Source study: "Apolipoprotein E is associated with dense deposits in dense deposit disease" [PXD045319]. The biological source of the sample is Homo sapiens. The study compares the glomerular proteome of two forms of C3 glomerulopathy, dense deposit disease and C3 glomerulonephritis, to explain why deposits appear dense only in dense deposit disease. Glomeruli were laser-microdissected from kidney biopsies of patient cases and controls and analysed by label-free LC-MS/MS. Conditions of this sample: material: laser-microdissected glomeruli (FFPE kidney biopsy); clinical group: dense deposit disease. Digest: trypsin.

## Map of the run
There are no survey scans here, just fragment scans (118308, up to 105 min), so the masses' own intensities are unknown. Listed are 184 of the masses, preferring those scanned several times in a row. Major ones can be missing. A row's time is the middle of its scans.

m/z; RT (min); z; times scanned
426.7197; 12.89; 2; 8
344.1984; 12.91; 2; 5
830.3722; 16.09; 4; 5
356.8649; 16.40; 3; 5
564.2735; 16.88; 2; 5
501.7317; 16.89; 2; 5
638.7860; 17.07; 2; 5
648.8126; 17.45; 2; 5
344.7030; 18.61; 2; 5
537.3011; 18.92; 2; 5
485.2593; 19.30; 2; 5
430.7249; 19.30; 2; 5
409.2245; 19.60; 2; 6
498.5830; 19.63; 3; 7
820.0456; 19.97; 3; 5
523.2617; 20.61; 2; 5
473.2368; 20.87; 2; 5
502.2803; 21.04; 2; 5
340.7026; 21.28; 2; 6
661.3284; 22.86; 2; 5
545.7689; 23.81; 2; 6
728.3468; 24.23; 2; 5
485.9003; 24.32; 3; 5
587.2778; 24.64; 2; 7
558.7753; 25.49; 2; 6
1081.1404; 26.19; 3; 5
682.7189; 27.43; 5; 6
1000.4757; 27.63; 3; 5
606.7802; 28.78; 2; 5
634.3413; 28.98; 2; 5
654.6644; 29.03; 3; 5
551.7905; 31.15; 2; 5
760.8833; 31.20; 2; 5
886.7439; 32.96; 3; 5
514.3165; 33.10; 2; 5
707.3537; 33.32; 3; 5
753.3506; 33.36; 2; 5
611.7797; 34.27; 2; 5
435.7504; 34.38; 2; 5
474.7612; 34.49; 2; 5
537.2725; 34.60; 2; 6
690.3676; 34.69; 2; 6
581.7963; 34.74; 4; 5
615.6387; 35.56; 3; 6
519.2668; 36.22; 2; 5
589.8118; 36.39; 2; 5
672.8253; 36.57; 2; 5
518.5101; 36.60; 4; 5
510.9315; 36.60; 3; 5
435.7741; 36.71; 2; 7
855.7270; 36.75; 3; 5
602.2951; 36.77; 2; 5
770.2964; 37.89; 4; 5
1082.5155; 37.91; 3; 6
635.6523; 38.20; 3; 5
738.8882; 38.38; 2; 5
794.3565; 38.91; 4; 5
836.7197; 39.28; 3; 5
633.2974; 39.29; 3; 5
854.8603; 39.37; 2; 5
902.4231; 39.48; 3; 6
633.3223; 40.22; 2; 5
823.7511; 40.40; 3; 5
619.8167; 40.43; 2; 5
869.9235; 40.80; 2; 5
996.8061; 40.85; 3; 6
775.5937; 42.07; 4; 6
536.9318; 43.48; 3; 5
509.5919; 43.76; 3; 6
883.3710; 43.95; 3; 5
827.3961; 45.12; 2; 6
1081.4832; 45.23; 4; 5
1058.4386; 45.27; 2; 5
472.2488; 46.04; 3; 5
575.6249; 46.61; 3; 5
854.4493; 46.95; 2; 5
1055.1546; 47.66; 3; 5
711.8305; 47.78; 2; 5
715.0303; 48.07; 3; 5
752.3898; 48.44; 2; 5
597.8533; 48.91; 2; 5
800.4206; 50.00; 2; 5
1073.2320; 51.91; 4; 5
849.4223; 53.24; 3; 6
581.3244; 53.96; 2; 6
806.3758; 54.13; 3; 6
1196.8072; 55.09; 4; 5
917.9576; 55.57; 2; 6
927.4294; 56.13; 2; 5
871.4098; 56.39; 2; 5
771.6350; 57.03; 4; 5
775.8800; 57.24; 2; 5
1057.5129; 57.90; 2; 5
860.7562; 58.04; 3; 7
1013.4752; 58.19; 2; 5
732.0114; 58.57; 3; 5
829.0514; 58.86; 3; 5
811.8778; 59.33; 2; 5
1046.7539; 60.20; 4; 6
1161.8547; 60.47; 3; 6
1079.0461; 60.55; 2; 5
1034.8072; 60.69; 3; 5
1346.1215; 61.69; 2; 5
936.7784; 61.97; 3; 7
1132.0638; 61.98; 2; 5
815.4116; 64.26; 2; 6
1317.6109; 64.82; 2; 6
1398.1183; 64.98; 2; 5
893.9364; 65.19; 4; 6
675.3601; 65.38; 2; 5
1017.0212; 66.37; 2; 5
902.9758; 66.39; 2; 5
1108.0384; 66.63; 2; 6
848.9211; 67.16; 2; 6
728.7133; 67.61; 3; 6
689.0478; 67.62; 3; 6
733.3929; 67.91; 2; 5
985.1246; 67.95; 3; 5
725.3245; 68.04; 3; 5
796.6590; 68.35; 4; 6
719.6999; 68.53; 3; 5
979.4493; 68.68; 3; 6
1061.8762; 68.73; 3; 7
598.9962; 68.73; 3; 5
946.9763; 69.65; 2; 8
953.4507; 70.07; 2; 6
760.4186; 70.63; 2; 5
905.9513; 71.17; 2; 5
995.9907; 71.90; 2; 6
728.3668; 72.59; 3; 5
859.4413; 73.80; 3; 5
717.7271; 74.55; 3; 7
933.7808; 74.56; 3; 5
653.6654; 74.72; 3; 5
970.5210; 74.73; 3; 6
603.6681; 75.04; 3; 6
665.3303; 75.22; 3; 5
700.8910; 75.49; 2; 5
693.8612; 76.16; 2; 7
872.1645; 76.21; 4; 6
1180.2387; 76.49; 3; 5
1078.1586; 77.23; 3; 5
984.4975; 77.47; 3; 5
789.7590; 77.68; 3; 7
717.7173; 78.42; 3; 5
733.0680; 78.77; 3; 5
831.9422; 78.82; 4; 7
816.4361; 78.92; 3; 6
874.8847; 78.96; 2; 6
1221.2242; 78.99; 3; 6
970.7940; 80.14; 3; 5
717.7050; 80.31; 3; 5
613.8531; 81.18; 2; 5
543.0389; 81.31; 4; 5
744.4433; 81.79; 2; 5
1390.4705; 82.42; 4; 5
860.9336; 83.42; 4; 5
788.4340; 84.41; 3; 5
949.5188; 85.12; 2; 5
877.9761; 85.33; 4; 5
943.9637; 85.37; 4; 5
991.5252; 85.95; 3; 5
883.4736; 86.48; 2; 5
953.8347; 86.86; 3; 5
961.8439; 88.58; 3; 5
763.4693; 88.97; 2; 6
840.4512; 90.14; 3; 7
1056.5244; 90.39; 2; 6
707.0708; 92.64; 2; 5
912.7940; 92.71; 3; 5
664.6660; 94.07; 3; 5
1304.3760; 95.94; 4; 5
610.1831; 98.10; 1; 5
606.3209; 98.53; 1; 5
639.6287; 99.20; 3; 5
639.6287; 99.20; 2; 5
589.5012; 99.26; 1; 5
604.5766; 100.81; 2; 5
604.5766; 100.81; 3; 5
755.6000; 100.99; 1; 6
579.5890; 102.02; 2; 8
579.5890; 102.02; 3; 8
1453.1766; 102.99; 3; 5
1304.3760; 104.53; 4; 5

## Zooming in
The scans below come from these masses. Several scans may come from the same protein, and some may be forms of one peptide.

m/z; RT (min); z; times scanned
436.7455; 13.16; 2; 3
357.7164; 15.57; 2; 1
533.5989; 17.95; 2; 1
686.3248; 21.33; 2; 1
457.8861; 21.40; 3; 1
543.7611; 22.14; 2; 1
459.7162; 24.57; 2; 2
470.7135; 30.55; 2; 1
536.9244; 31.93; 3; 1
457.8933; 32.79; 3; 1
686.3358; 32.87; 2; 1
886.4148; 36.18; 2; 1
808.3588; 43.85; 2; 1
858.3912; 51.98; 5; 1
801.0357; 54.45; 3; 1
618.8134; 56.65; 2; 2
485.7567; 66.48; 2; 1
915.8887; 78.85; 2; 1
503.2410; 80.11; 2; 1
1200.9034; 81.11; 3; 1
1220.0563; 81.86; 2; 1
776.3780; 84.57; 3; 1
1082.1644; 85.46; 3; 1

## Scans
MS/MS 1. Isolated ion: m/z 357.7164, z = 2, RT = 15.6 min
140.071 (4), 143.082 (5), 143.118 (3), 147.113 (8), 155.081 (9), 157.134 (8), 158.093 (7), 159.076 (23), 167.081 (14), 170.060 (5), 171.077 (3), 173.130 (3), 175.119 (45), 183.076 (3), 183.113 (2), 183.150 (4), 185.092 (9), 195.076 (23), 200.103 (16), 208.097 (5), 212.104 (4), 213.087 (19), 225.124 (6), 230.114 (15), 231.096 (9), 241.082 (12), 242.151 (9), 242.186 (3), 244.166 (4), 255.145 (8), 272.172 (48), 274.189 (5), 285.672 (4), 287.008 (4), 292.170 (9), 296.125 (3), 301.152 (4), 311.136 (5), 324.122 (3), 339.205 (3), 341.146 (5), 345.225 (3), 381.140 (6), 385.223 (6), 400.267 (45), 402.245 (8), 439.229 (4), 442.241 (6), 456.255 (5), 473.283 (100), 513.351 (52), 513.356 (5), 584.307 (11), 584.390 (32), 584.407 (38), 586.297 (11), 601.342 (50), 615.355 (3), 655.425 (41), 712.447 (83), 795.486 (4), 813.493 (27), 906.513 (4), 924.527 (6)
Shortlist:
1. GALGAAVR, 20%
2. VAAGAAVR, 20%
3. AALNAVR, 15%
Labelled peaks for the leading candidate: y1-NH3+ at 158.093, y1+ at 175.119, b3+ at 242.151, y2+ at 274.189, y3+ at 345.225, y5-NH3+ at 456.255, y5+ at 473.283
Probably co-isolated: EETGAALKPR (3+), giving y2+ at 272.172, y3+ at 400.267, y4+ at 513.351, y5+ at 584.390, y6+ at 655.425, y7+ at 712.447, y8+ at 813.493

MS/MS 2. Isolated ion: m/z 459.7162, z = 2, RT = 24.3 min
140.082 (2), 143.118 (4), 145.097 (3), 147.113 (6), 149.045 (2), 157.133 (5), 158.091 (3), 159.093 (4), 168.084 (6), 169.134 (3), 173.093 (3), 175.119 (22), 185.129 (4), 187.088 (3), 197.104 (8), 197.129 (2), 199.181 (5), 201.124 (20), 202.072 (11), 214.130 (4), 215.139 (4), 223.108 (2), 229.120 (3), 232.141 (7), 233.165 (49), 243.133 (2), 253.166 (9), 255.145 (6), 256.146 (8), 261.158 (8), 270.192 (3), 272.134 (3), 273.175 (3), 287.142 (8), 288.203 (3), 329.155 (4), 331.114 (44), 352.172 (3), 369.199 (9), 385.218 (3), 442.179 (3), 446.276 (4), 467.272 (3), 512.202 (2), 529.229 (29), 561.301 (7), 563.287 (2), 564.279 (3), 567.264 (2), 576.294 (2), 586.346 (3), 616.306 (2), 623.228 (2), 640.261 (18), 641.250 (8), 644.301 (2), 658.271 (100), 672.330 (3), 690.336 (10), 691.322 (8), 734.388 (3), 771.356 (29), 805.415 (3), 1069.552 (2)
Shortlist:
1. FIEC[+57.0215]HGR, 50%
2. FLEC[+57.0215]HGR, 50%
Protein: Collagen alpha-1(IV) chain (COL4A1, P02462) (or a close relative)
Labelled peaks for the leading candidate: y1-NH3+ at 158.091, y1+ at 175.119, y2-H2O+ at 214.130, int(IE-CO) at 215.139, y2+ at 232.141, a2+ at 233.165, int(IE) at 243.133, b2+ at 261.158, y3-NH3+ at 352.172, y3+ at 369.199, y4-NH3+ at 512.202, y4+ at 529.229, y5-H2O+ at 640.261, y5-NH3+ at 641.250, y5+ at 658.271, y6+ at 771.356

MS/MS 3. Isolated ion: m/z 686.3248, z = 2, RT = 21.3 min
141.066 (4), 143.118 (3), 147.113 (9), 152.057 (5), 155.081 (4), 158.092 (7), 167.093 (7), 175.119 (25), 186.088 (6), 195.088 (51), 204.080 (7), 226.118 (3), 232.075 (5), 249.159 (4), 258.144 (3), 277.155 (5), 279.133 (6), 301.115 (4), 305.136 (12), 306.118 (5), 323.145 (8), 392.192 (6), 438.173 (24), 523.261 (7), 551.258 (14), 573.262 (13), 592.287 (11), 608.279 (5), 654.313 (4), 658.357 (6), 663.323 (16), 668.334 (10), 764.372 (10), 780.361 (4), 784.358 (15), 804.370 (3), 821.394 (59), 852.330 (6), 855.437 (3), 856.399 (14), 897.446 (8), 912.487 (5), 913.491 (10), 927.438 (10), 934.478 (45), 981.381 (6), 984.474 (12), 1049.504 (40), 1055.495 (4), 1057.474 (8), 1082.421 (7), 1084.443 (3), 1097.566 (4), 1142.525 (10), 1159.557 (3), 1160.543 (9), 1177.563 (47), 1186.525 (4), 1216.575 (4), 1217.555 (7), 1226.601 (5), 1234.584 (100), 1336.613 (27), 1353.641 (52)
Shortlist:
1. HGQDLGTAGSC[+57.0215]LR, 99%
Protein: Collagen alpha-1(IV) chain (COL4A1, P02462) (or a close relative)
Labelled peaks: y1-NH3+ at 158.092, a2+ at 167.093, y1+ at 175.119, int(GQ) at 186.088, b2+ at 195.088, int(GQD) at 301.115, b3-H2O+ at 305.136, b3-NH3+ at 306.118, b3+ at 323.145, b4+ at 438.173, a5+ at 523.261, b5+ at 551.258, y5+ at 592.287, b6+ at 608.279, y6+ at 663.323, y7+ at 764.372, b8+ at 780.361, y8-NH3+ at 804.370, y8+ at 821.394, y9+ at 934.478, y10+ at 1049.504, b11+ at 1084.443, y11-H2O+ at 1159.557, y11-NH3+ at 1160.543, y11+ at 1177.563, y12-H2O+ at 1216.575, y12-NH3+ at 1217.555, y12+ at 1234.584

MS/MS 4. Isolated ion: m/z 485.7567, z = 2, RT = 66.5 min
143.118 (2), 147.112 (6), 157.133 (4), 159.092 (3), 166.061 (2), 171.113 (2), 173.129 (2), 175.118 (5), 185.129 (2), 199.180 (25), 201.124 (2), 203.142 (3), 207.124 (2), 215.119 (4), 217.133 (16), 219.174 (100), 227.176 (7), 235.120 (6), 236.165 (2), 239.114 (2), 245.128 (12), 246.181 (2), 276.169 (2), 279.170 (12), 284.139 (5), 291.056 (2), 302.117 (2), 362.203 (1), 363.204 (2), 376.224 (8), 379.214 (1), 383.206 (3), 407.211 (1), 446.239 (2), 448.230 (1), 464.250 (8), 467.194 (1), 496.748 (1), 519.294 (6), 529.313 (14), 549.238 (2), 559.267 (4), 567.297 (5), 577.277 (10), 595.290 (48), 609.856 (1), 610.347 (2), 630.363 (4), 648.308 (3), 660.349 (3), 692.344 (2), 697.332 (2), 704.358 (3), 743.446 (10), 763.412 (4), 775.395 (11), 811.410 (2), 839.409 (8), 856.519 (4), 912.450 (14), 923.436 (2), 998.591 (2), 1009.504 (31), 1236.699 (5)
Shortlist:
1. KFSTMPFL, 99%
Protein: Collagen alpha-1(IV) chain (COL4A1, P02462)
Labelled peaks: b2+ at 276.169, y2+ at 279.170, b3+ at 363.204, y3+ at 376.224, b4-H2O+ at 446.239, b4+ at 464.250, int(FSTM) at 467.194, a5+ at 567.297, b5-H2O+ at 577.277, b5+ at 595.290, b6+ at 692.344, a7+ at 811.410, b7+ at 839.409

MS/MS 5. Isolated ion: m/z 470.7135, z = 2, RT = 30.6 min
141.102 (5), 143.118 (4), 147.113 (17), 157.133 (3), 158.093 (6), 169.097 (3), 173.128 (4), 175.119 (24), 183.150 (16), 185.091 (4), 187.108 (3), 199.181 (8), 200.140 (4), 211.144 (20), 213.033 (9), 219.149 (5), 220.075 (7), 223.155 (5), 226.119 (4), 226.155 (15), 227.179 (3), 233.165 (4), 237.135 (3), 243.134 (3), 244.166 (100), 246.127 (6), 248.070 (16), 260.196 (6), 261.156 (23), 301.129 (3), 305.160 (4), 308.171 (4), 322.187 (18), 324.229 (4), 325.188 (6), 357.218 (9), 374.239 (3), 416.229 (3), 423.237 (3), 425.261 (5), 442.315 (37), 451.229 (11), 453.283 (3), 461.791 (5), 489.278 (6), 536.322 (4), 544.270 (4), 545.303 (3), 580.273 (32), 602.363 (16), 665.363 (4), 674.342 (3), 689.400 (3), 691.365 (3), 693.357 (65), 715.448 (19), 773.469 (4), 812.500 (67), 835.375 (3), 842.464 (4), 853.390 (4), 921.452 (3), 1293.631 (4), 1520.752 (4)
Shortlist:
1. SC[+57.0215]LEEFR, 99%
Protein: Collagen alpha-1(IV) chain (COL4A1, P02462) (or a close relative)
Labelled peaks: y1-NH3+ at 158.093, y1+ at 175.119, a2+ at 220.075, b2+ at 248.070, y2-NH3+ at 305.160, y2+ at 322.187, y3+ at 451.229, y4+ at 580.273, y5+ at 693.357, y6-H2O+ at 835.375, y6+ at 853.390

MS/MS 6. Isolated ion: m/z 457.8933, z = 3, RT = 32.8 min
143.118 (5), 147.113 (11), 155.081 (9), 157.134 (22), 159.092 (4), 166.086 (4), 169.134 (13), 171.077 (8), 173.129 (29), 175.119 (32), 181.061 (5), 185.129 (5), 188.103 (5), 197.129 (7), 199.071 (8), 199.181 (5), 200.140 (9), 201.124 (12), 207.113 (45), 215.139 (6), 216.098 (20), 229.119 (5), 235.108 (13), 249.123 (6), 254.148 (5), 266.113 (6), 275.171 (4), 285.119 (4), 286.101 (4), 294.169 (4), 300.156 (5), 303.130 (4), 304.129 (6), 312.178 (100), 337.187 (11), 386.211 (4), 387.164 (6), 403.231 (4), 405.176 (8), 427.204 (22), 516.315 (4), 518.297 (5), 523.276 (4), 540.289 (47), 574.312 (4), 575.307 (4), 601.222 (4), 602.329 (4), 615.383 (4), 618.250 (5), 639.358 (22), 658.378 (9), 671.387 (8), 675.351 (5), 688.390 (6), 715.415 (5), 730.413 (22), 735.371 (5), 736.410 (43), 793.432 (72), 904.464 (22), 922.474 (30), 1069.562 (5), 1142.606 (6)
Shortlist:
1. TNSFEGPVLDHR, 99%
Protein: Complement component C8 beta chain (C8B, P07358)
Labelled peaks: int(GP) at 155.081, int(PV-CO) at 169.134, y1+ at 175.119, a2+ at 188.103, int(PV) at 197.129, b2-NH3+ at 199.071, int(LD-CO) at 201.124, int(SF-CO) at 207.113, b2+ at 216.098, int(LD) at 229.119, int(SF) at 235.108, int(GPV) at 254.148, b3-H2O+ at 285.119, b3-NH3+ at 286.101, y2-H2O+ at 294.169, b3+ at 303.130, y2+ at 312.178, y3+ at 427.204, y4+ at 540.289, b6-H2O+ at 618.250, y5+ at 639.358, y6+ at 736.410, y7+ at 793.432, y8-H2O+ at 904.464, y8+ at 922.474

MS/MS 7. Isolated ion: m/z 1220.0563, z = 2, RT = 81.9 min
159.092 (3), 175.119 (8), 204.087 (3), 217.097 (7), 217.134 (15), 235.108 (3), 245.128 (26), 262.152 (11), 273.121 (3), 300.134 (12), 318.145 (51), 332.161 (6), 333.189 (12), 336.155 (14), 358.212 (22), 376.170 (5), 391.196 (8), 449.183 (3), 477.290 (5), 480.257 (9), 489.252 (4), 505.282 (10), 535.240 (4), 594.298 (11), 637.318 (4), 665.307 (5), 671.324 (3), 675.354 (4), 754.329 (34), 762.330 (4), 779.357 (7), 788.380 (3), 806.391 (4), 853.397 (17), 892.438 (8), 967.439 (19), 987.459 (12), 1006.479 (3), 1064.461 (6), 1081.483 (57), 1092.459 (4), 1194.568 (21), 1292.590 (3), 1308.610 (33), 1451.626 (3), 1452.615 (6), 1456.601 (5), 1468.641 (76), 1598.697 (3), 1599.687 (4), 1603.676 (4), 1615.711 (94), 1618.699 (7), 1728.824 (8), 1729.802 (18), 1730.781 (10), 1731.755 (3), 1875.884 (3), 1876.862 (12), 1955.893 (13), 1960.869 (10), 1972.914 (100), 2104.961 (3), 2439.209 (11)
Shortlist:
1. FSTMPFLFC[+57.0215]NINNVC[+57.0215]NFASR, 99%
Protein: Collagen alpha-1(IV) chain (COL4A1, P02462)
Labelled peaks: y1+ at 175.119, b2-H2O+ at 217.097, int(PF-CO) at 217.134, b2+ at 235.108, int(PF) at 245.128, y2+ at 262.152, b3-H2O+ at 318.145, y3+ at 333.189, b3+ at 336.155, int(PFL) at 358.212, int(MPF) at 376.170, b4-H2O+ at 449.183, y4+ at 480.257, int(MPFL) at 489.252, int(PFLF) at 505.282, y5+ at 594.298, int(PFLFC[+57.0215]) at 665.307, y6+ at 754.329, int(PFLFC[+57.0215]N) at 779.357, b7-H2O+ at 806.391, y7+ at 853.397, y8+ at 967.439, y9-NH3+ at 1064.461, y9+ at 1081.483, y10+ at 1194.568, y11+ at 1308.610, y12-NH3+ at 1451.626, y12+ at 1468.641, y13-NH3+ at 1598.697, y13-NH3+ isotope at 1599.687, y13+ at 1615.711, y16-NH3+ at 1955.893, y16+ at 1972.914

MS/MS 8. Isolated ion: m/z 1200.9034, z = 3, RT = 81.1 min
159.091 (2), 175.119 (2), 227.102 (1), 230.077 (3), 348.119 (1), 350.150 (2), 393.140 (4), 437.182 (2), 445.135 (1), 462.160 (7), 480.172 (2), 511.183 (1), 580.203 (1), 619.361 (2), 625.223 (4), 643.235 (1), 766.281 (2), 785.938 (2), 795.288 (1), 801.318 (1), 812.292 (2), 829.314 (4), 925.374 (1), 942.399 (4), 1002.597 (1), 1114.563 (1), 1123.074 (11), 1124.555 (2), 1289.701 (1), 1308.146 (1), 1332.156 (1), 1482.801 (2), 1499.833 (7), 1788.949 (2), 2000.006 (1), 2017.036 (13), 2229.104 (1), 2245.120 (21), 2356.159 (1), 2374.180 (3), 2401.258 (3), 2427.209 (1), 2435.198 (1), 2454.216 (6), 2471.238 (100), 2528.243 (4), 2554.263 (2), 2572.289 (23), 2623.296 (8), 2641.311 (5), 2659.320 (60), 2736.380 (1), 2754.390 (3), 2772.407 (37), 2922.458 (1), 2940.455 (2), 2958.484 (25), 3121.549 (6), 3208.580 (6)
Shortlist:
1. NDYSYWLSTPEPMPMSMAPITGENIRPFISR, 99%
Protein: Collagen alpha-1(IV) chain (COL4A1, P02462)
Labelled peaks: imm. W at 159.091, y1+ at 175.119, int(PE) at 227.102, b2+ at 230.077, int(YW) at 350.150, b3+ at 393.140, int(SYW) at 437.182, b4-H2O+ at 462.160, b4+ at 480.172, y5+ at 619.361, b5-H2O+ at 625.223, b5+ at 643.235, y14++ at 785.938, a6+ at 801.318, b6-NH3+ at 812.292, b6+ at 829.314, b7-NH3+ at 925.374, b7+ at 942.399, y8+ at 1002.597, y20-NH3++ at 1114.563, y20++ at 1123.074, y29+++ at 1124.555, y11+ at 1289.701, y13-NH3+ at 1482.801, y13+ at 1499.833, y16+ at 1788.949, y18-NH3+ at 2000.006, y18+ at 2017.036, y20+ at 2245.120, y21-H2O+ at 2356.159, y21+ at 2374.180, y22-NH3+ at 2454.216, y22+ at 2471.238, y23-H2O+ at 2554.263, y23+ at 2572.289, y24-H2O+ at 2641.311, y24+ at 2659.320, y25-H2O+ at 2754.390, y25+ at 2772.407, y26-H2O+ at 2940.455, y26+ at 2958.484, y27+ at 3121.549, y28+ at 3208.580

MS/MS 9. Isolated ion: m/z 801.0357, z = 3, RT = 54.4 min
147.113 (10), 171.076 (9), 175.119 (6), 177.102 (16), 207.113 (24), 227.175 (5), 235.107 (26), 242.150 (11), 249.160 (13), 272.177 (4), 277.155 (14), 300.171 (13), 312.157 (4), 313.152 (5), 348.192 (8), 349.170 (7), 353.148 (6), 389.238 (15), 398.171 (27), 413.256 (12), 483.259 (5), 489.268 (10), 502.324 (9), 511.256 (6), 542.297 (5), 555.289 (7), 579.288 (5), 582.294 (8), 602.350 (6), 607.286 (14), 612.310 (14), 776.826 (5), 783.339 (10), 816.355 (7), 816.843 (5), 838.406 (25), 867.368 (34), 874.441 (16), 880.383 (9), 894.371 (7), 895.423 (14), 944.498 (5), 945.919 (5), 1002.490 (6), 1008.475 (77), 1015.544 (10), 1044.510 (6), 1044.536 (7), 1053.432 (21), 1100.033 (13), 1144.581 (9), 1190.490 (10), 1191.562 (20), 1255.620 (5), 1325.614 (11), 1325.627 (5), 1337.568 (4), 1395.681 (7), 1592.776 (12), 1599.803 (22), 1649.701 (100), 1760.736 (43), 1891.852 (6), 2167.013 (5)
Shortlist:
1. YAYLLQPSQFHGEPC[+57.0215]NFSDK, 99%
Protein: Complement component C8 beta chain (C8B, P07358)
Labelled peaks: y1+ at 147.113, a2+ at 207.113, int(LL) at 227.175, b2+ at 235.107, int(LQ) at 242.150, int(YL-CO) at 249.160, int(YL) at 277.155, int(QPS) at 313.152, int(AYL) at 348.192, y3+ at 349.170, b3+ at 398.171, a4+ at 483.259, b4+ at 511.256, y13++ at 776.826, y14-H2O++ at 816.355, y14-NH3++ at 816.843, y7+ at 867.368, y15-H2O++ at 880.383, y16++ at 945.919, y9+ at 1053.432, y10+ at 1190.490, y11+ at 1337.568, y14+ at 1649.701, y15-NH3+ at 1760.736

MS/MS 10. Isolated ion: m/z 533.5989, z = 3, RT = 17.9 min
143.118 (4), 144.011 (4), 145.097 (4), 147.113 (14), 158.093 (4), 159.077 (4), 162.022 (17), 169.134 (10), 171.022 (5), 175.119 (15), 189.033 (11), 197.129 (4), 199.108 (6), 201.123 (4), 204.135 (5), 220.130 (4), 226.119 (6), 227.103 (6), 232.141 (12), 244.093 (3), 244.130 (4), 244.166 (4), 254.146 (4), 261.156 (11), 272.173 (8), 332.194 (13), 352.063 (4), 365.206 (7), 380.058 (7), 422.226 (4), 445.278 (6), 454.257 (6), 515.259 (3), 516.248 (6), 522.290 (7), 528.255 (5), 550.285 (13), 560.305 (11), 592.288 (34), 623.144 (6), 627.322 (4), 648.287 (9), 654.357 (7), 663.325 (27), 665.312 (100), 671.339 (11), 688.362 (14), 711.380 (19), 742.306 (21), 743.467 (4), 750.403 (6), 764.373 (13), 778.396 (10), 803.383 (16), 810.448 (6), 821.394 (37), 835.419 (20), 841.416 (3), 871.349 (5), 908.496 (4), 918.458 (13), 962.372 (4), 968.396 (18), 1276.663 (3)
Against scan 3, the neutral mass is about 227.14 Da heavier. Recurring here: that scan's y1+, y5+, y6+, y7+ and y8+. Shifted by that mass: that scan's b2+ to 422.226 (b4+ here), b3+ to 550.285 (b5+ here), b4+ to 665.312 (b6+ here), b5+ to 778.396 (b7+ here), b6+ to 835.419 (b8+ here).
Shortlist:
1. RAHGQDLGTAGSC[+57.0215]LR, 99%
Protein: Collagen alpha-1(IV) chain (COL4A1, P02462) (or a close relative)
Labelled peaks: y1-NH3+ at 158.093, int(GT) at 159.077, y1+ at 175.119, int(QD) at 244.093, b3+ at 365.206, b4+ at 422.226, y10-H2O++ at 516.248, a5+ at 522.290, b5+ at 550.285, y5+ at 592.288, b6-NH3+ at 648.287, y6+ at 663.325, b6+ at 665.312, a7+ at 750.403, y7+ at 764.373, b7+ at 778.396, y8-H2O+ at 803.383, y8+ at 821.394, b8+ at 835.419, b9-H2O+ at 918.458

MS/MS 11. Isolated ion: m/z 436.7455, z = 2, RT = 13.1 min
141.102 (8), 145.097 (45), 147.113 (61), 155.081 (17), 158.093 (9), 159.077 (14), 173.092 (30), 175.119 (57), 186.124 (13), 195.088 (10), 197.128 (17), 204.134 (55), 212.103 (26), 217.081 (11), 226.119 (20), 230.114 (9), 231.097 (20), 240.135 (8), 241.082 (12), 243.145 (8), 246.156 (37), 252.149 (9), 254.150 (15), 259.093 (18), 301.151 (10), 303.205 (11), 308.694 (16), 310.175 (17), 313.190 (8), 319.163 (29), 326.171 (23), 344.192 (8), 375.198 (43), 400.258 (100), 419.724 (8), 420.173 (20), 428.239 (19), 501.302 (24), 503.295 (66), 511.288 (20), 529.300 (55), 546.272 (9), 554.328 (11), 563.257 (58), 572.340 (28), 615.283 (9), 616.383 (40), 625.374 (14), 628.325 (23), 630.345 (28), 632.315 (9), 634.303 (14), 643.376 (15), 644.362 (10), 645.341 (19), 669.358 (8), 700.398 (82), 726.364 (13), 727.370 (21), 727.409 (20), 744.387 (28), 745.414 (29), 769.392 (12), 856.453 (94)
Shortlist:
1. KNTPIDGK, 99%
Protein: Complement component C8 beta chain (C8B, P07358)
Labelled peaks: y1+ at 147.113, y2-H2O+ at 186.124, y2+ at 204.134, b2-NH3+ at 226.119, b2+ at 243.145, y3-H2O+ at 301.151, y3+ at 319.163, b6-H2O++ at 326.171, b3+ at 344.192, y5-H2O+ at 511.288, y5+ at 529.300, b5+ at 554.328, y6+ at 630.345, b6+ at 669.358, y7-NH3+ at 727.370, y7+ at 744.387

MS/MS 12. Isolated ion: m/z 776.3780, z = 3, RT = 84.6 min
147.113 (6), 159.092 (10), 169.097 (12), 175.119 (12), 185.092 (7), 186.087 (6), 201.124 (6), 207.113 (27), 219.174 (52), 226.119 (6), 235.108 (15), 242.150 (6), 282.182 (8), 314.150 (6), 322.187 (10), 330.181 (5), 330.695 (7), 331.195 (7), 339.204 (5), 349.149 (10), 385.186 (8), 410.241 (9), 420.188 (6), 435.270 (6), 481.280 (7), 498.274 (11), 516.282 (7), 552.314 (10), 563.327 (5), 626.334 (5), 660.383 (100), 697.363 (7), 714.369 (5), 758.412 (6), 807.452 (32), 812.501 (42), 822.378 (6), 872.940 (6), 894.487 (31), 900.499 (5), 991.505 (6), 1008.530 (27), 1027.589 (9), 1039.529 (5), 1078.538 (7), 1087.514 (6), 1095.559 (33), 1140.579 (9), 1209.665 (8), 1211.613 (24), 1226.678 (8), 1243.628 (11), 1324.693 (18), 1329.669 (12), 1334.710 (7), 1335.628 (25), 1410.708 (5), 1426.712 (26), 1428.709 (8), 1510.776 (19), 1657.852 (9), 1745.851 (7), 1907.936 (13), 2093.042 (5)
Shortlist:
1. YANAYSFWLATIERSEMFK, 99%
Protein: Collagen alpha-1(IV) chain (COL4A1, P02462)
Labelled peaks: y1+ at 147.113, imm. W at 159.092, a2+ at 207.113, b2+ at 235.108, b3+ at 349.149, b4+ at 420.188, y14++ at 872.940, y8+ at 1039.529, y9+ at 1140.579, y10+ at 1211.613, y11+ at 1324.693, y12+ at 1510.776, y13+ at 1657.852, y15+ at 1907.936, y17+ at 2093.042

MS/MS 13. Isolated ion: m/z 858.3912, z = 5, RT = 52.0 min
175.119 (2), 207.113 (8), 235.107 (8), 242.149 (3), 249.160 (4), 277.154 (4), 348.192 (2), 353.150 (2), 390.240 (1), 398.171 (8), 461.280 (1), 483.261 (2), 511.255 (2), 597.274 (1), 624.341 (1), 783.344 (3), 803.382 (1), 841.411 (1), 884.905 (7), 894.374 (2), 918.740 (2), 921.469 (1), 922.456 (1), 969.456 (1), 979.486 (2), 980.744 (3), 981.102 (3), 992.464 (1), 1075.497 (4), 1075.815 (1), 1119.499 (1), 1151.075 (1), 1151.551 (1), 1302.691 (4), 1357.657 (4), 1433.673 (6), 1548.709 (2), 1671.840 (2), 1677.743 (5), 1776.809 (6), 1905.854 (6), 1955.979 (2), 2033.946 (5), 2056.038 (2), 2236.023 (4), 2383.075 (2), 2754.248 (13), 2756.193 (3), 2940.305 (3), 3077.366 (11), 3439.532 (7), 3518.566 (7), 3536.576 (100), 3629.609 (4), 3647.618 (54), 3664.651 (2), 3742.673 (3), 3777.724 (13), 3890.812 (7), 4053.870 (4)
Relative to scan 9, the neutral mass is about 1886.83 Da heavier. The peaks in common include that scan's b2+, b3+ and b4+. Moved by the same mass: scan 9's y1+ to 2033.946 (y17+ here), y3+ to 2236.023 (y19+ here), y7+ to 2754.248 (y23+ here), y9+ to 2940.305 (y25+ here), y10+ to 3077.366 (y26+ here).
Shortlist:
1. YAYLLQPSQFHGEPC[+57.0215]NFSDKEVEDC[+57.0215]VTNRPC[+57.0215]GSQVR, 99%
Protein: Complement component C8 beta chain (C8B, P07358)
Labelled peaks: y1+ at 175.119, a2+ at 207.113, b2+ at 235.107, int(LQ) at 242.149, int(YL-CO) at 249.160, int(YL) at 277.154, int(AYL) at 348.192, int(YLL) at 390.240, b3+ at 398.171, int(AYLL) at 461.280, a4+ at 483.261, b4+ at 511.255, b5+ at 624.341, y7+ at 803.382, y23+++ at 918.740, y25+++ at 980.744, b19-NH3++ at 1119.499, y12+ at 1433.673, y13+ at 1548.709, y14+ at 1677.743, y15+ at 1776.809, b16+ at 1905.854, y17+ at 2033.946, y19+ at 2236.023, b20+ at 2383.075, y23+ at 2754.248, y25+ at 2940.305, y26+ at 3077.366, y29+ at 3439.532, y30-H2O+ at 3518.566, y30+ at 3536.576, y31-NH3+ at 3647.618, y31+ at 3664.651, b31+ at 3742.673, y32+ at 3777.724, y33+ at 3890.812, y34+ at 4053.870

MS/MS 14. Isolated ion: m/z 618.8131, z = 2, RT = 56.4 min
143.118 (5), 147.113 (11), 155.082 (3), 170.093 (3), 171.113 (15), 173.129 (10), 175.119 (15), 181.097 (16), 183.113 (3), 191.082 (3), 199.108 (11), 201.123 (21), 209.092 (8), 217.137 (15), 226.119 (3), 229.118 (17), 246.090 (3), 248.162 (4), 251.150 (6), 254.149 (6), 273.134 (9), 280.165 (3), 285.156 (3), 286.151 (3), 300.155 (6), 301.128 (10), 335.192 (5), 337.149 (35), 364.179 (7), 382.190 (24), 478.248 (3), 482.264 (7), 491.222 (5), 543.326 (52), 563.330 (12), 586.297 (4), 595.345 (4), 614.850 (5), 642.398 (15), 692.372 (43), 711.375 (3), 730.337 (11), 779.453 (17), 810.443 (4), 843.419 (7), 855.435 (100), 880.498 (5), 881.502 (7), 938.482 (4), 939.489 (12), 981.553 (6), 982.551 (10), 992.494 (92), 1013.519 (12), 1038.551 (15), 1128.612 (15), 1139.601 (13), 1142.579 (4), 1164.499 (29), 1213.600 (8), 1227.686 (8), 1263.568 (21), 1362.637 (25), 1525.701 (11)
Shortlist:
1. MLHYEFLQR, 99%
Protein: Complement component C8 beta chain (C8B, P07358)
Labelled peaks: y1+ at 175.119, a2+ at 217.137, b4++ at 273.134, y2-NH3+ at 286.151, b3-H2O+ at 364.179, b3+ at 382.190, y4+ at 563.330, y5+ at 692.372, y6+ at 855.435, y7+ at 992.494

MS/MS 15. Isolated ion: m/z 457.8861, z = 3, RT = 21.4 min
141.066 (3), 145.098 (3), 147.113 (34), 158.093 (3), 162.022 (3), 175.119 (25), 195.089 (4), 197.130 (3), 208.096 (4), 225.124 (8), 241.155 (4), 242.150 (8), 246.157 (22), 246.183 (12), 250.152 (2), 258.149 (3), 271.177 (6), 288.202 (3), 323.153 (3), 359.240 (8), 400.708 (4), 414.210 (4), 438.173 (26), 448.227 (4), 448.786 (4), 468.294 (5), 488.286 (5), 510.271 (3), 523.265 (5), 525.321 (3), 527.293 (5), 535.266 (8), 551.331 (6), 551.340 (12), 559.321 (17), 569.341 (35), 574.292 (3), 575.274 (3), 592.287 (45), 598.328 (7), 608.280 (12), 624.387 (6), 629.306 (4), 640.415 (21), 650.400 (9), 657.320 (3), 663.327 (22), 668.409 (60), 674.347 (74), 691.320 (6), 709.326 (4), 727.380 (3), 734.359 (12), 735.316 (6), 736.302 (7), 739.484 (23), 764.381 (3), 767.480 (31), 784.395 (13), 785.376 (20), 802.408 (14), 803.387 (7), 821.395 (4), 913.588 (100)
Same neutral mass as scan 3, in a different charge state and at about the same time. Recurring here: that scan's b2+, b4+, b6+, y1+, y5+, y6+, y7+ and y8+.
Shortlist:
1. HGQDLGTAGSC[+57.0215]LR, 99%
Protein: Collagen alpha-1(IV) chain (COL4A1, P02462) (or a close relative)
Labelled peaks: y1-NH3+ at 158.093, y1+ at 175.119, b2+ at 195.089, y2-NH3+ at 271.177, y2+ at 288.202, b4+ at 438.173, y4+ at 535.266, y5+ at 592.287, b6+ at 608.280, y6+ at 663.327, b7-H2O+ at 691.320, b7+ at 709.326, y7+ at 764.381, y8-H2O+ at 803.387, y8+ at 821.395

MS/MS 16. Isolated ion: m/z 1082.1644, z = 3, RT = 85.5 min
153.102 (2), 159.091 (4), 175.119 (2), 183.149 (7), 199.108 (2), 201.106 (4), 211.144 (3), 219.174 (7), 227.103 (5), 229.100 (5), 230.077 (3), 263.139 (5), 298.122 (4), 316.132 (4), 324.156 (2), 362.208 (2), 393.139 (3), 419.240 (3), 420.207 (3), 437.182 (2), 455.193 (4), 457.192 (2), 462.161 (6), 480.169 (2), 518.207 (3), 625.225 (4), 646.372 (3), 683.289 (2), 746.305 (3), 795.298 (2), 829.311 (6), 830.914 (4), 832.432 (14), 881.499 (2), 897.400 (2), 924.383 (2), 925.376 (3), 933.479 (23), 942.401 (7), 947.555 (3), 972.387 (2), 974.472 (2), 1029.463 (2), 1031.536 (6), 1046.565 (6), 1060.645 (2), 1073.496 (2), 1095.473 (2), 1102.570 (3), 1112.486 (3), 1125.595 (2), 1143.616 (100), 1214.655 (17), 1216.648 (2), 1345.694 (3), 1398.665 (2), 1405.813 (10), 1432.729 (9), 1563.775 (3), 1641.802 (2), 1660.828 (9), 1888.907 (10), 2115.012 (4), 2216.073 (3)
Compared with scan 8, this peptide measures about 356.22 Da lighter. Shared peaks include that scan's b2+, b3+, b4+, b6+ and b7+. Moved by the same mass: scan 8's y5+ to 263.139 (y2+ here), y8+ to 646.372 (y5+ here), y11+ to 933.479 (y8+ here), y13+ to 1143.616 (y10+ here), y16+ to 1432.729 (y13+ here).
Shortlist:
1. NDYSYWLSTPEPMPMSMAPITGENIRPF, 99%
Protein: Collagen alpha-1(IV) chain (COL4A1, P02462)
Labelled peaks: imm. W at 159.091, int(PI-CO) at 183.149, int(TP) at 199.108, int(PM-CO) at 201.106, int(PI) at 211.144, int(PE) at 227.103, int(PM) at 229.100, b2+ at 230.077, y2+ at 263.139, int(PMS-H2O) at 298.122, int(PMS) at 316.132, int(PEP) at 324.156, b3+ at 393.139, y3+ at 419.240, int(SYW) at 437.182, int(PEPM) at 455.193, int(PMPM) at 457.192, b4-H2O+ at 462.161, b4+ at 480.169, int(PMSMA) at 518.207, b5-H2O+ at 625.225, y5+ at 646.372, int(PEPMPM) at 683.289, b6+ at 829.311, y15++ at 830.914, y7+ at 832.432, b7-H2O+ at 924.383, b7-NH3+ at 925.376, y8+ at 933.479, b7+ at 942.401, y9+ at 1046.565, y10+ at 1143.616, y11+ at 1214.655, y12+ at 1345.694, y13+ at 1432.729, y14+ at 1563.775, y15+ at 1660.828, y17+ at 1888.907, y19+ at 2115.012, y20+ at 2216.073

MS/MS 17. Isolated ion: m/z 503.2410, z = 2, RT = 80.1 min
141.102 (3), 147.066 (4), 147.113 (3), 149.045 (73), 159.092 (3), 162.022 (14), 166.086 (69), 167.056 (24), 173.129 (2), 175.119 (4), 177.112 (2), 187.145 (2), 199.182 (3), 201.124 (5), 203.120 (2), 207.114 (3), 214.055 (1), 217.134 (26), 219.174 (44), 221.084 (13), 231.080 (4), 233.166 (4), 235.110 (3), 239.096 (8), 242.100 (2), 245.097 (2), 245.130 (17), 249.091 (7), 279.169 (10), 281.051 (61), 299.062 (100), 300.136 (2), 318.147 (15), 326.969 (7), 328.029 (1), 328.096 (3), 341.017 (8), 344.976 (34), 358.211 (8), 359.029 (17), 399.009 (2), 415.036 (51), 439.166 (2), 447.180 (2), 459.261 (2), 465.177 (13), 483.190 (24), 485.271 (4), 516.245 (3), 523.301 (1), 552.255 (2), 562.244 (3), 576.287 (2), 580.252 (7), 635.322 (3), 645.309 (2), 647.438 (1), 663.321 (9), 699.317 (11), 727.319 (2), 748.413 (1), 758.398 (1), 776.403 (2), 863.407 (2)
Shortlist:
1. FSTM[+15.9949]PFLF, 98%
Protein: Collagen alpha-1(IV) chain (COL4A1, P02462)
Labelled peaks: y1+ at 166.086, a2+ at 207.114, b2+ at 235.110, y2+ at 279.169, b3-H2O+ at 318.147, b4-H2O+ at 465.177, b4+ at 483.190, y4+ at 523.301, a5+ at 552.255, b5-H2O+ at 562.244, b5+ at 580.252, b6-CH4SO+ at 663.321, b6+ at 727.319, b7-CH4SO+ at 776.403

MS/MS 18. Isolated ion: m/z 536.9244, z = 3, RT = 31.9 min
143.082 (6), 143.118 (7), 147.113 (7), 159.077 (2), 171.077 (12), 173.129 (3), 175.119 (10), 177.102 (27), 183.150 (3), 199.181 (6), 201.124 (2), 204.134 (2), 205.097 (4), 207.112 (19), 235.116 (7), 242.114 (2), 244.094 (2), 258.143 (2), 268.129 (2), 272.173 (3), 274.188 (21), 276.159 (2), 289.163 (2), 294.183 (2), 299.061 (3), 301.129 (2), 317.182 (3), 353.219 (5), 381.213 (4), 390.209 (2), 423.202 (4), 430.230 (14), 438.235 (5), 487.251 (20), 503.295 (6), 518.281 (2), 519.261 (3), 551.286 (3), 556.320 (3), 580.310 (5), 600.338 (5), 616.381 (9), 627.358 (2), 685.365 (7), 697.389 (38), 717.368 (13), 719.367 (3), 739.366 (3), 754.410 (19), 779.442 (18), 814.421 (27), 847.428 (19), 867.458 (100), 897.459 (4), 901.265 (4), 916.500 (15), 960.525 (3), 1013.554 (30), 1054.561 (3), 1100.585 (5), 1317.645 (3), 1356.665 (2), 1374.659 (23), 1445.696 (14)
Shortlist:
1. YAGGC[+57.0215]SPHYILNTR, 99%
Protein: Complement component C8 beta chain (C8B, P07358)
Labelled peaks: y1+ at 175.119, a2+ at 207.112, y3+ at 390.209, y4+ at 503.295, y5+ at 616.381, y6+ at 779.442, y7+ at 916.500, y8+ at 1013.554, y9+ at 1100.585, y11+ at 1317.645, y12+ at 1374.659, y13+ at 1445.696

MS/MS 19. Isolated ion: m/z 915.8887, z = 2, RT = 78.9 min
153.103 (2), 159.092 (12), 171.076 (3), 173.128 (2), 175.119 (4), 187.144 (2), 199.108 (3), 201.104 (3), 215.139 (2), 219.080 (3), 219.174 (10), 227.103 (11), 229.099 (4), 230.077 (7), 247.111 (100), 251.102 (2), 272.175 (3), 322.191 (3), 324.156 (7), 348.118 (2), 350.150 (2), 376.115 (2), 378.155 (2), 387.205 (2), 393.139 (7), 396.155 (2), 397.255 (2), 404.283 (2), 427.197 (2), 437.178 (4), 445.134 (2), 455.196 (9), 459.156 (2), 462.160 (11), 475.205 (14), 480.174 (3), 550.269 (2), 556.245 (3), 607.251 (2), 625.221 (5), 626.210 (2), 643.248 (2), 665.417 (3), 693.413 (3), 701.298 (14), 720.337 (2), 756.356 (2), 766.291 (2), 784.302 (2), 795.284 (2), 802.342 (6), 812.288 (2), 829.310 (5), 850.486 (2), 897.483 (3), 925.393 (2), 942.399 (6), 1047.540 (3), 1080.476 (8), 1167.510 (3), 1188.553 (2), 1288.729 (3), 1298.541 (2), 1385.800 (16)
Against scan 16, the neutral mass is about 1413.71 Da lighter. Recurring here: scan 16's b2+, b3+, b4+, b6+ and b7+. Moved by the same mass: scan 16's y17+ to 475.205 (y4+ here), y19+ to 701.298 (y6+ here).
Shortlist:
1. NDYSYWLSTPEPMPM, 99%
Protein: Collagen alpha-1(IV) chain (COL4A1, P02462) (or a close relative)
Labelled peaks: imm. W at 159.092, int(TP) at 199.108, int(PE) at 227.103, y2-H2O+ at 229.099, b2+ at 230.077, y2+ at 247.111, int(YS) at 251.102, int(PEP) at 324.156, int(YW) at 350.150, b3-NH3+ at 376.115, y3+ at 378.155, int(WLS) at 387.205, b3+ at 393.139, int(PEPM) at 455.196, b4-H2O+ at 462.160, y4+ at 475.205, b4+ at 480.174, int(SYWL) at 550.269, b5-H2O+ at 625.221, b5-NH3+ at 626.210, b5+ at 643.248, y6+ at 701.298, y7+ at 802.342, b6-NH3+ at 812.288, b6+ at 829.310, b7+ at 942.399, y10+ at 1188.553

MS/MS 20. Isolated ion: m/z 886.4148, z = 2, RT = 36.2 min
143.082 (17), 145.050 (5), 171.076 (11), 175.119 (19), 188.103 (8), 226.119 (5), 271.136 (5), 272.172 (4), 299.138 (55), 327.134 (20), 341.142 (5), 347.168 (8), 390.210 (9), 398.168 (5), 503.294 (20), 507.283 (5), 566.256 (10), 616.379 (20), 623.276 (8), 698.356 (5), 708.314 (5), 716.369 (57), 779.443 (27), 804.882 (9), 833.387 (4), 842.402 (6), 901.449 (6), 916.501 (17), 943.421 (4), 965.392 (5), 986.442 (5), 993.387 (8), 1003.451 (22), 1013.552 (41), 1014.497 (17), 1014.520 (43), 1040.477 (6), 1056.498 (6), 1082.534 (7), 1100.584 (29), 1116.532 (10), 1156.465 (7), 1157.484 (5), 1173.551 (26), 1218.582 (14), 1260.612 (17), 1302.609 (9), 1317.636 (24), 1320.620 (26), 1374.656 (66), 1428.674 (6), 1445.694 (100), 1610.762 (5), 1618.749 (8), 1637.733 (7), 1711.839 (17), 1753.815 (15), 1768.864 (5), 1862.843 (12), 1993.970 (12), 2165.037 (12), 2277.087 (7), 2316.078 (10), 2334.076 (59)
Compared with scan 18, the neutral mass is about 163.06 Da heavier. Recurring here: scan 18's y5+, y6+, y7+, y8+, y9+, y11+, y12+ and y13+.
Shortlist:
1. YYAGGC[+57.0215]SPHYILNTR, 99%
Protein: Complement component C8 beta chain (C8B, P07358)
Labelled peaks: y1+ at 175.119, a2+ at 299.138, b2+ at 327.134, y3+ at 390.210, b3+ at 398.168, y4+ at 503.294, y8++ at 507.283, y5+ at 616.379, y6+ at 779.443, y14++ at 804.882, y7+ at 916.501, a9+ at 965.392, b9+ at 993.387, y8+ at 1013.552, y9+ at 1100.584, y10+ at 1260.612, y11+ at 1317.636, y12+ at 1374.656, y13-NH3+ at 1428.674, y13+ at 1445.694

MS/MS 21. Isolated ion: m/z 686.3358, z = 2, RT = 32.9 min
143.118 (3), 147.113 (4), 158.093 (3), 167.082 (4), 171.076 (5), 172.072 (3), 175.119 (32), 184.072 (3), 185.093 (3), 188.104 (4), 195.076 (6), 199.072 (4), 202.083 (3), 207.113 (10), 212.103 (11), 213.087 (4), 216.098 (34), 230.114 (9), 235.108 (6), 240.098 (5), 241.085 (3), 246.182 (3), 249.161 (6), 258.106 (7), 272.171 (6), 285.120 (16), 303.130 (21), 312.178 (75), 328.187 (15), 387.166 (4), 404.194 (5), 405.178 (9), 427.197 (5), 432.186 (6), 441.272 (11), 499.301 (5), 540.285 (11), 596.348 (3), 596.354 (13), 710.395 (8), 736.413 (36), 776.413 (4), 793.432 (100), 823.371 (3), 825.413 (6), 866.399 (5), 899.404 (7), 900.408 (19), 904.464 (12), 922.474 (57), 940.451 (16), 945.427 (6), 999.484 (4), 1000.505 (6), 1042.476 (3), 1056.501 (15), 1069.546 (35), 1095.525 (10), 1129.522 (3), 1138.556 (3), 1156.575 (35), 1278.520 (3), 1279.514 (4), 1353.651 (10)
Same neutral mass as scan 6, in a different charge state and at about the same time. Recurring here: scan 6's b2+, b3+, y1+, y2+, y4+, y6+, y7+ and y8+.
Shortlist:
1. TNSFEGPVLDHR, 99%
Protein: Complement component C8 beta chain (C8B, P07358)
Labelled peaks: y1-NH3+ at 158.093, y1+ at 175.119, int(NS-H2O) at 184.072, a2+ at 188.104, b2-NH3+ at 199.072, int(NS) at 202.083, int(SF-CO) at 207.113, b2+ at 216.098, int(SF) at 235.108, b3-H2O+ at 285.120, b3+ at 303.130, y2+ at 312.178, int(VLD) at 328.187, b4-H2O+ at 432.186, y4+ at 540.285, y6+ at 736.413, y7-NH3+ at 776.413, y7+ at 793.432, y8-H2O+ at 904.464, y8+ at 922.474, b10-H2O+ at 1042.476, y9+ at 1069.546, y10-H2O+ at 1138.556, y10+ at 1156.575

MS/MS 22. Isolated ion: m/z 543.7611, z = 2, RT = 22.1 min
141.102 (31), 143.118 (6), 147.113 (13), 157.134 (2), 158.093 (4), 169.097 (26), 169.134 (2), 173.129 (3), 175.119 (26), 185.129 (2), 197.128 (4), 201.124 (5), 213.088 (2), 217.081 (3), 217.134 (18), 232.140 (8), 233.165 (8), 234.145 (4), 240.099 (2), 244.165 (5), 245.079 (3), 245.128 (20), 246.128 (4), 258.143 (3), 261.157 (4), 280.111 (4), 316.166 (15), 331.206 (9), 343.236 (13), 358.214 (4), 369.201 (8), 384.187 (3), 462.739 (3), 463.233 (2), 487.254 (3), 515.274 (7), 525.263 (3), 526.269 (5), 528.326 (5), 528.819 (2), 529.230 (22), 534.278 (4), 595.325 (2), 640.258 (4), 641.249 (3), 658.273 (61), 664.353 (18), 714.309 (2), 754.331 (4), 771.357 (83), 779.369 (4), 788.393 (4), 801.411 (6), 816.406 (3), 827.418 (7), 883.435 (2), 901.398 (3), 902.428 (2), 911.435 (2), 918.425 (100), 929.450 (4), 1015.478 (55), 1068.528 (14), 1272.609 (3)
Shortlist:
1. APFIEC[+57.0215]HGR, 99%
Protein: Collagen alpha-1(IV) chain (COL4A1, P02462) (or a close relative)
Labelled peaks: a2+ at 141.102, y1-NH3+ at 158.093, b2+ at 169.097, y1+ at 175.119, int(PF-CO) at 217.134, y2+ at 232.140, int(PF) at 245.128, b3+ at 316.166, int(PFI) at 358.214, y3+ at 369.201, int(PFIE) at 487.254, y4+ at 529.230, y5-H2O+ at 640.258, y5-NH3+ at 641.249, y5+ at 658.273, y6-NH3+ at 754.331, y6+ at 771.357, y7-NH3+ at 901.398, y7+ at 918.425, y8+ at 1015.478

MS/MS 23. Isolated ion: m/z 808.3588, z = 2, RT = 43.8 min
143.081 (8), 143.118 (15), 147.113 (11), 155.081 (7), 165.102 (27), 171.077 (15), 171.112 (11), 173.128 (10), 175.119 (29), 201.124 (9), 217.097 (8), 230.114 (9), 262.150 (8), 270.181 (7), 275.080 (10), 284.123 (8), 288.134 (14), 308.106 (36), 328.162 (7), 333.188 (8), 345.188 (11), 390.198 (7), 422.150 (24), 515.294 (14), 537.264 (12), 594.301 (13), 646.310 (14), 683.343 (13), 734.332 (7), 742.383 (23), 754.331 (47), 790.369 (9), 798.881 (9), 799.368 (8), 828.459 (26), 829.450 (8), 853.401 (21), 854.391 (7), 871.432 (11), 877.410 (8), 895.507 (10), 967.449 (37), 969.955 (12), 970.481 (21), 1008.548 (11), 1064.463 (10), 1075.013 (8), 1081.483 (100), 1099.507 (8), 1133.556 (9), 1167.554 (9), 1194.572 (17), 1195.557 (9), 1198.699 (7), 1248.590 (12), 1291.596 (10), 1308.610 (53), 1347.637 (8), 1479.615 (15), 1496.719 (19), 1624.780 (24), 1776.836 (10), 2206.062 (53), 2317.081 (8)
Against scan 7, this peptide measures about 823.39 Da lighter. The peaks in common include that scan's y3+, y5+, y6+, y7+, y8+, y9+, y10+ and y11+.
Shortlist:
1. FC[+57.0215]NINNVC[+57.0215]NFASR, 99%
Protein: Collagen alpha-1(IV) chain (COL4A1, P02462) (or a close relative)
Labelled peaks: y1+ at 175.119, y2+ at 262.150, int(C[+57.0215]N) at 275.080, b2+ at 308.106, int(NNV) at 328.162, y3+ at 333.188, b3+ at 422.150, y5+ at 594.301, y6+ at 754.331, y7+ at 853.401, y8+ at 967.449, y9-NH3+ at 1064.463, y9+ at 1081.483, y10+ at 1194.572, y11-NH3+ at 1291.596, y11+ at 1308.610

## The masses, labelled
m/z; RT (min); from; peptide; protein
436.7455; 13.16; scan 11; KNTPIDGK; C8B
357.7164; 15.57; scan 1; GALGAAVR (only a guess); -
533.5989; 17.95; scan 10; RAHGQDLGTAGSC[+57.0215]LR; COL4A1 (or a close relative)
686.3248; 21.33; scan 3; HGQDLGTAGSC[+57.0215]LR; COL4A1 (or a close relative)
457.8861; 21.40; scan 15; HGQDLGTAGSC[+57.0215]LR; COL4A1 (or a close relative)
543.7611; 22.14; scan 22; APFIEC[+57.0215]HGR; COL4A1 (or a close relative)
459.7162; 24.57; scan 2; FIEC[+57.0215]HGR (I or L uncertain); COL4A1 (or a close relative)
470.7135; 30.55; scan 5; SC[+57.0215]LEEFR; COL4A1 (or a close relative)
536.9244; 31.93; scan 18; YAGGC[+57.0215]SPHYILNTR; C8B
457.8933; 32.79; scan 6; TNSFEGPVLDHR; C8B
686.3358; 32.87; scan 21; TNSFEGPVLDHR; C8B
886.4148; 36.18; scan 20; YYAGGC[+57.0215]SPHYILNTR; C8B
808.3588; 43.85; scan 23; FC[+57.0215]NINNVC[+57.0215]NFASR; COL4A1 (or a close relative)
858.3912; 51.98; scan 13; YAYLLQPSQFHGEPC[+57.0215]NFSDKEVEDC[+57.0215]VTNRPC[+57.0215]GSQVR; C8B
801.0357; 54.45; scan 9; YAYLLQPSQFHGEPC[+57.0215]NFSDK; C8B
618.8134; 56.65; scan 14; MLHYEFLQR; C8B
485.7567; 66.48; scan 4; KFSTMPFL; COL4A1
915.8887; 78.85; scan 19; NDYSYWLSTPEPMPM; COL4A1 (or a close relative)
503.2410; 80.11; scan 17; FSTM[+15.9949]PFLF; COL4A1
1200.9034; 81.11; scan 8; NDYSYWLSTPEPMPMSMAPITGENIRPFISR; COL4A1
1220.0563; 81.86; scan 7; FSTMPFLFC[+57.0215]NINNVC[+57.0215]NFASR; COL4A1
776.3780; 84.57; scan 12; YANAYSFWLATIERSEMFK; COL4A1
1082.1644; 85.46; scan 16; NDYSYWLSTPEPMPMSMAPITGENIRPF; COL4A1

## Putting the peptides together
- Scans 2, 3, 4, 5, 7, 8, 10, 12, 15, 16, 17, 19, 22 and 23: 13 peptides of Collagen alpha-1(IV) chain (COL4A1, P02462). These scans cover residues 1481-1547, 1603-1609, 1611-1619 and 1625-1643 of its 1669 residues. 7 of the peptides could also come from a close relative.
- Scans 6, 9, 11, 13, 14, 18, 20 and 21: 7 peptides of Complement component C8 beta chain (C8B, P07358). These scans cover residues 86-121, 183-209, 312-320 and 540-547 of its 591 residues.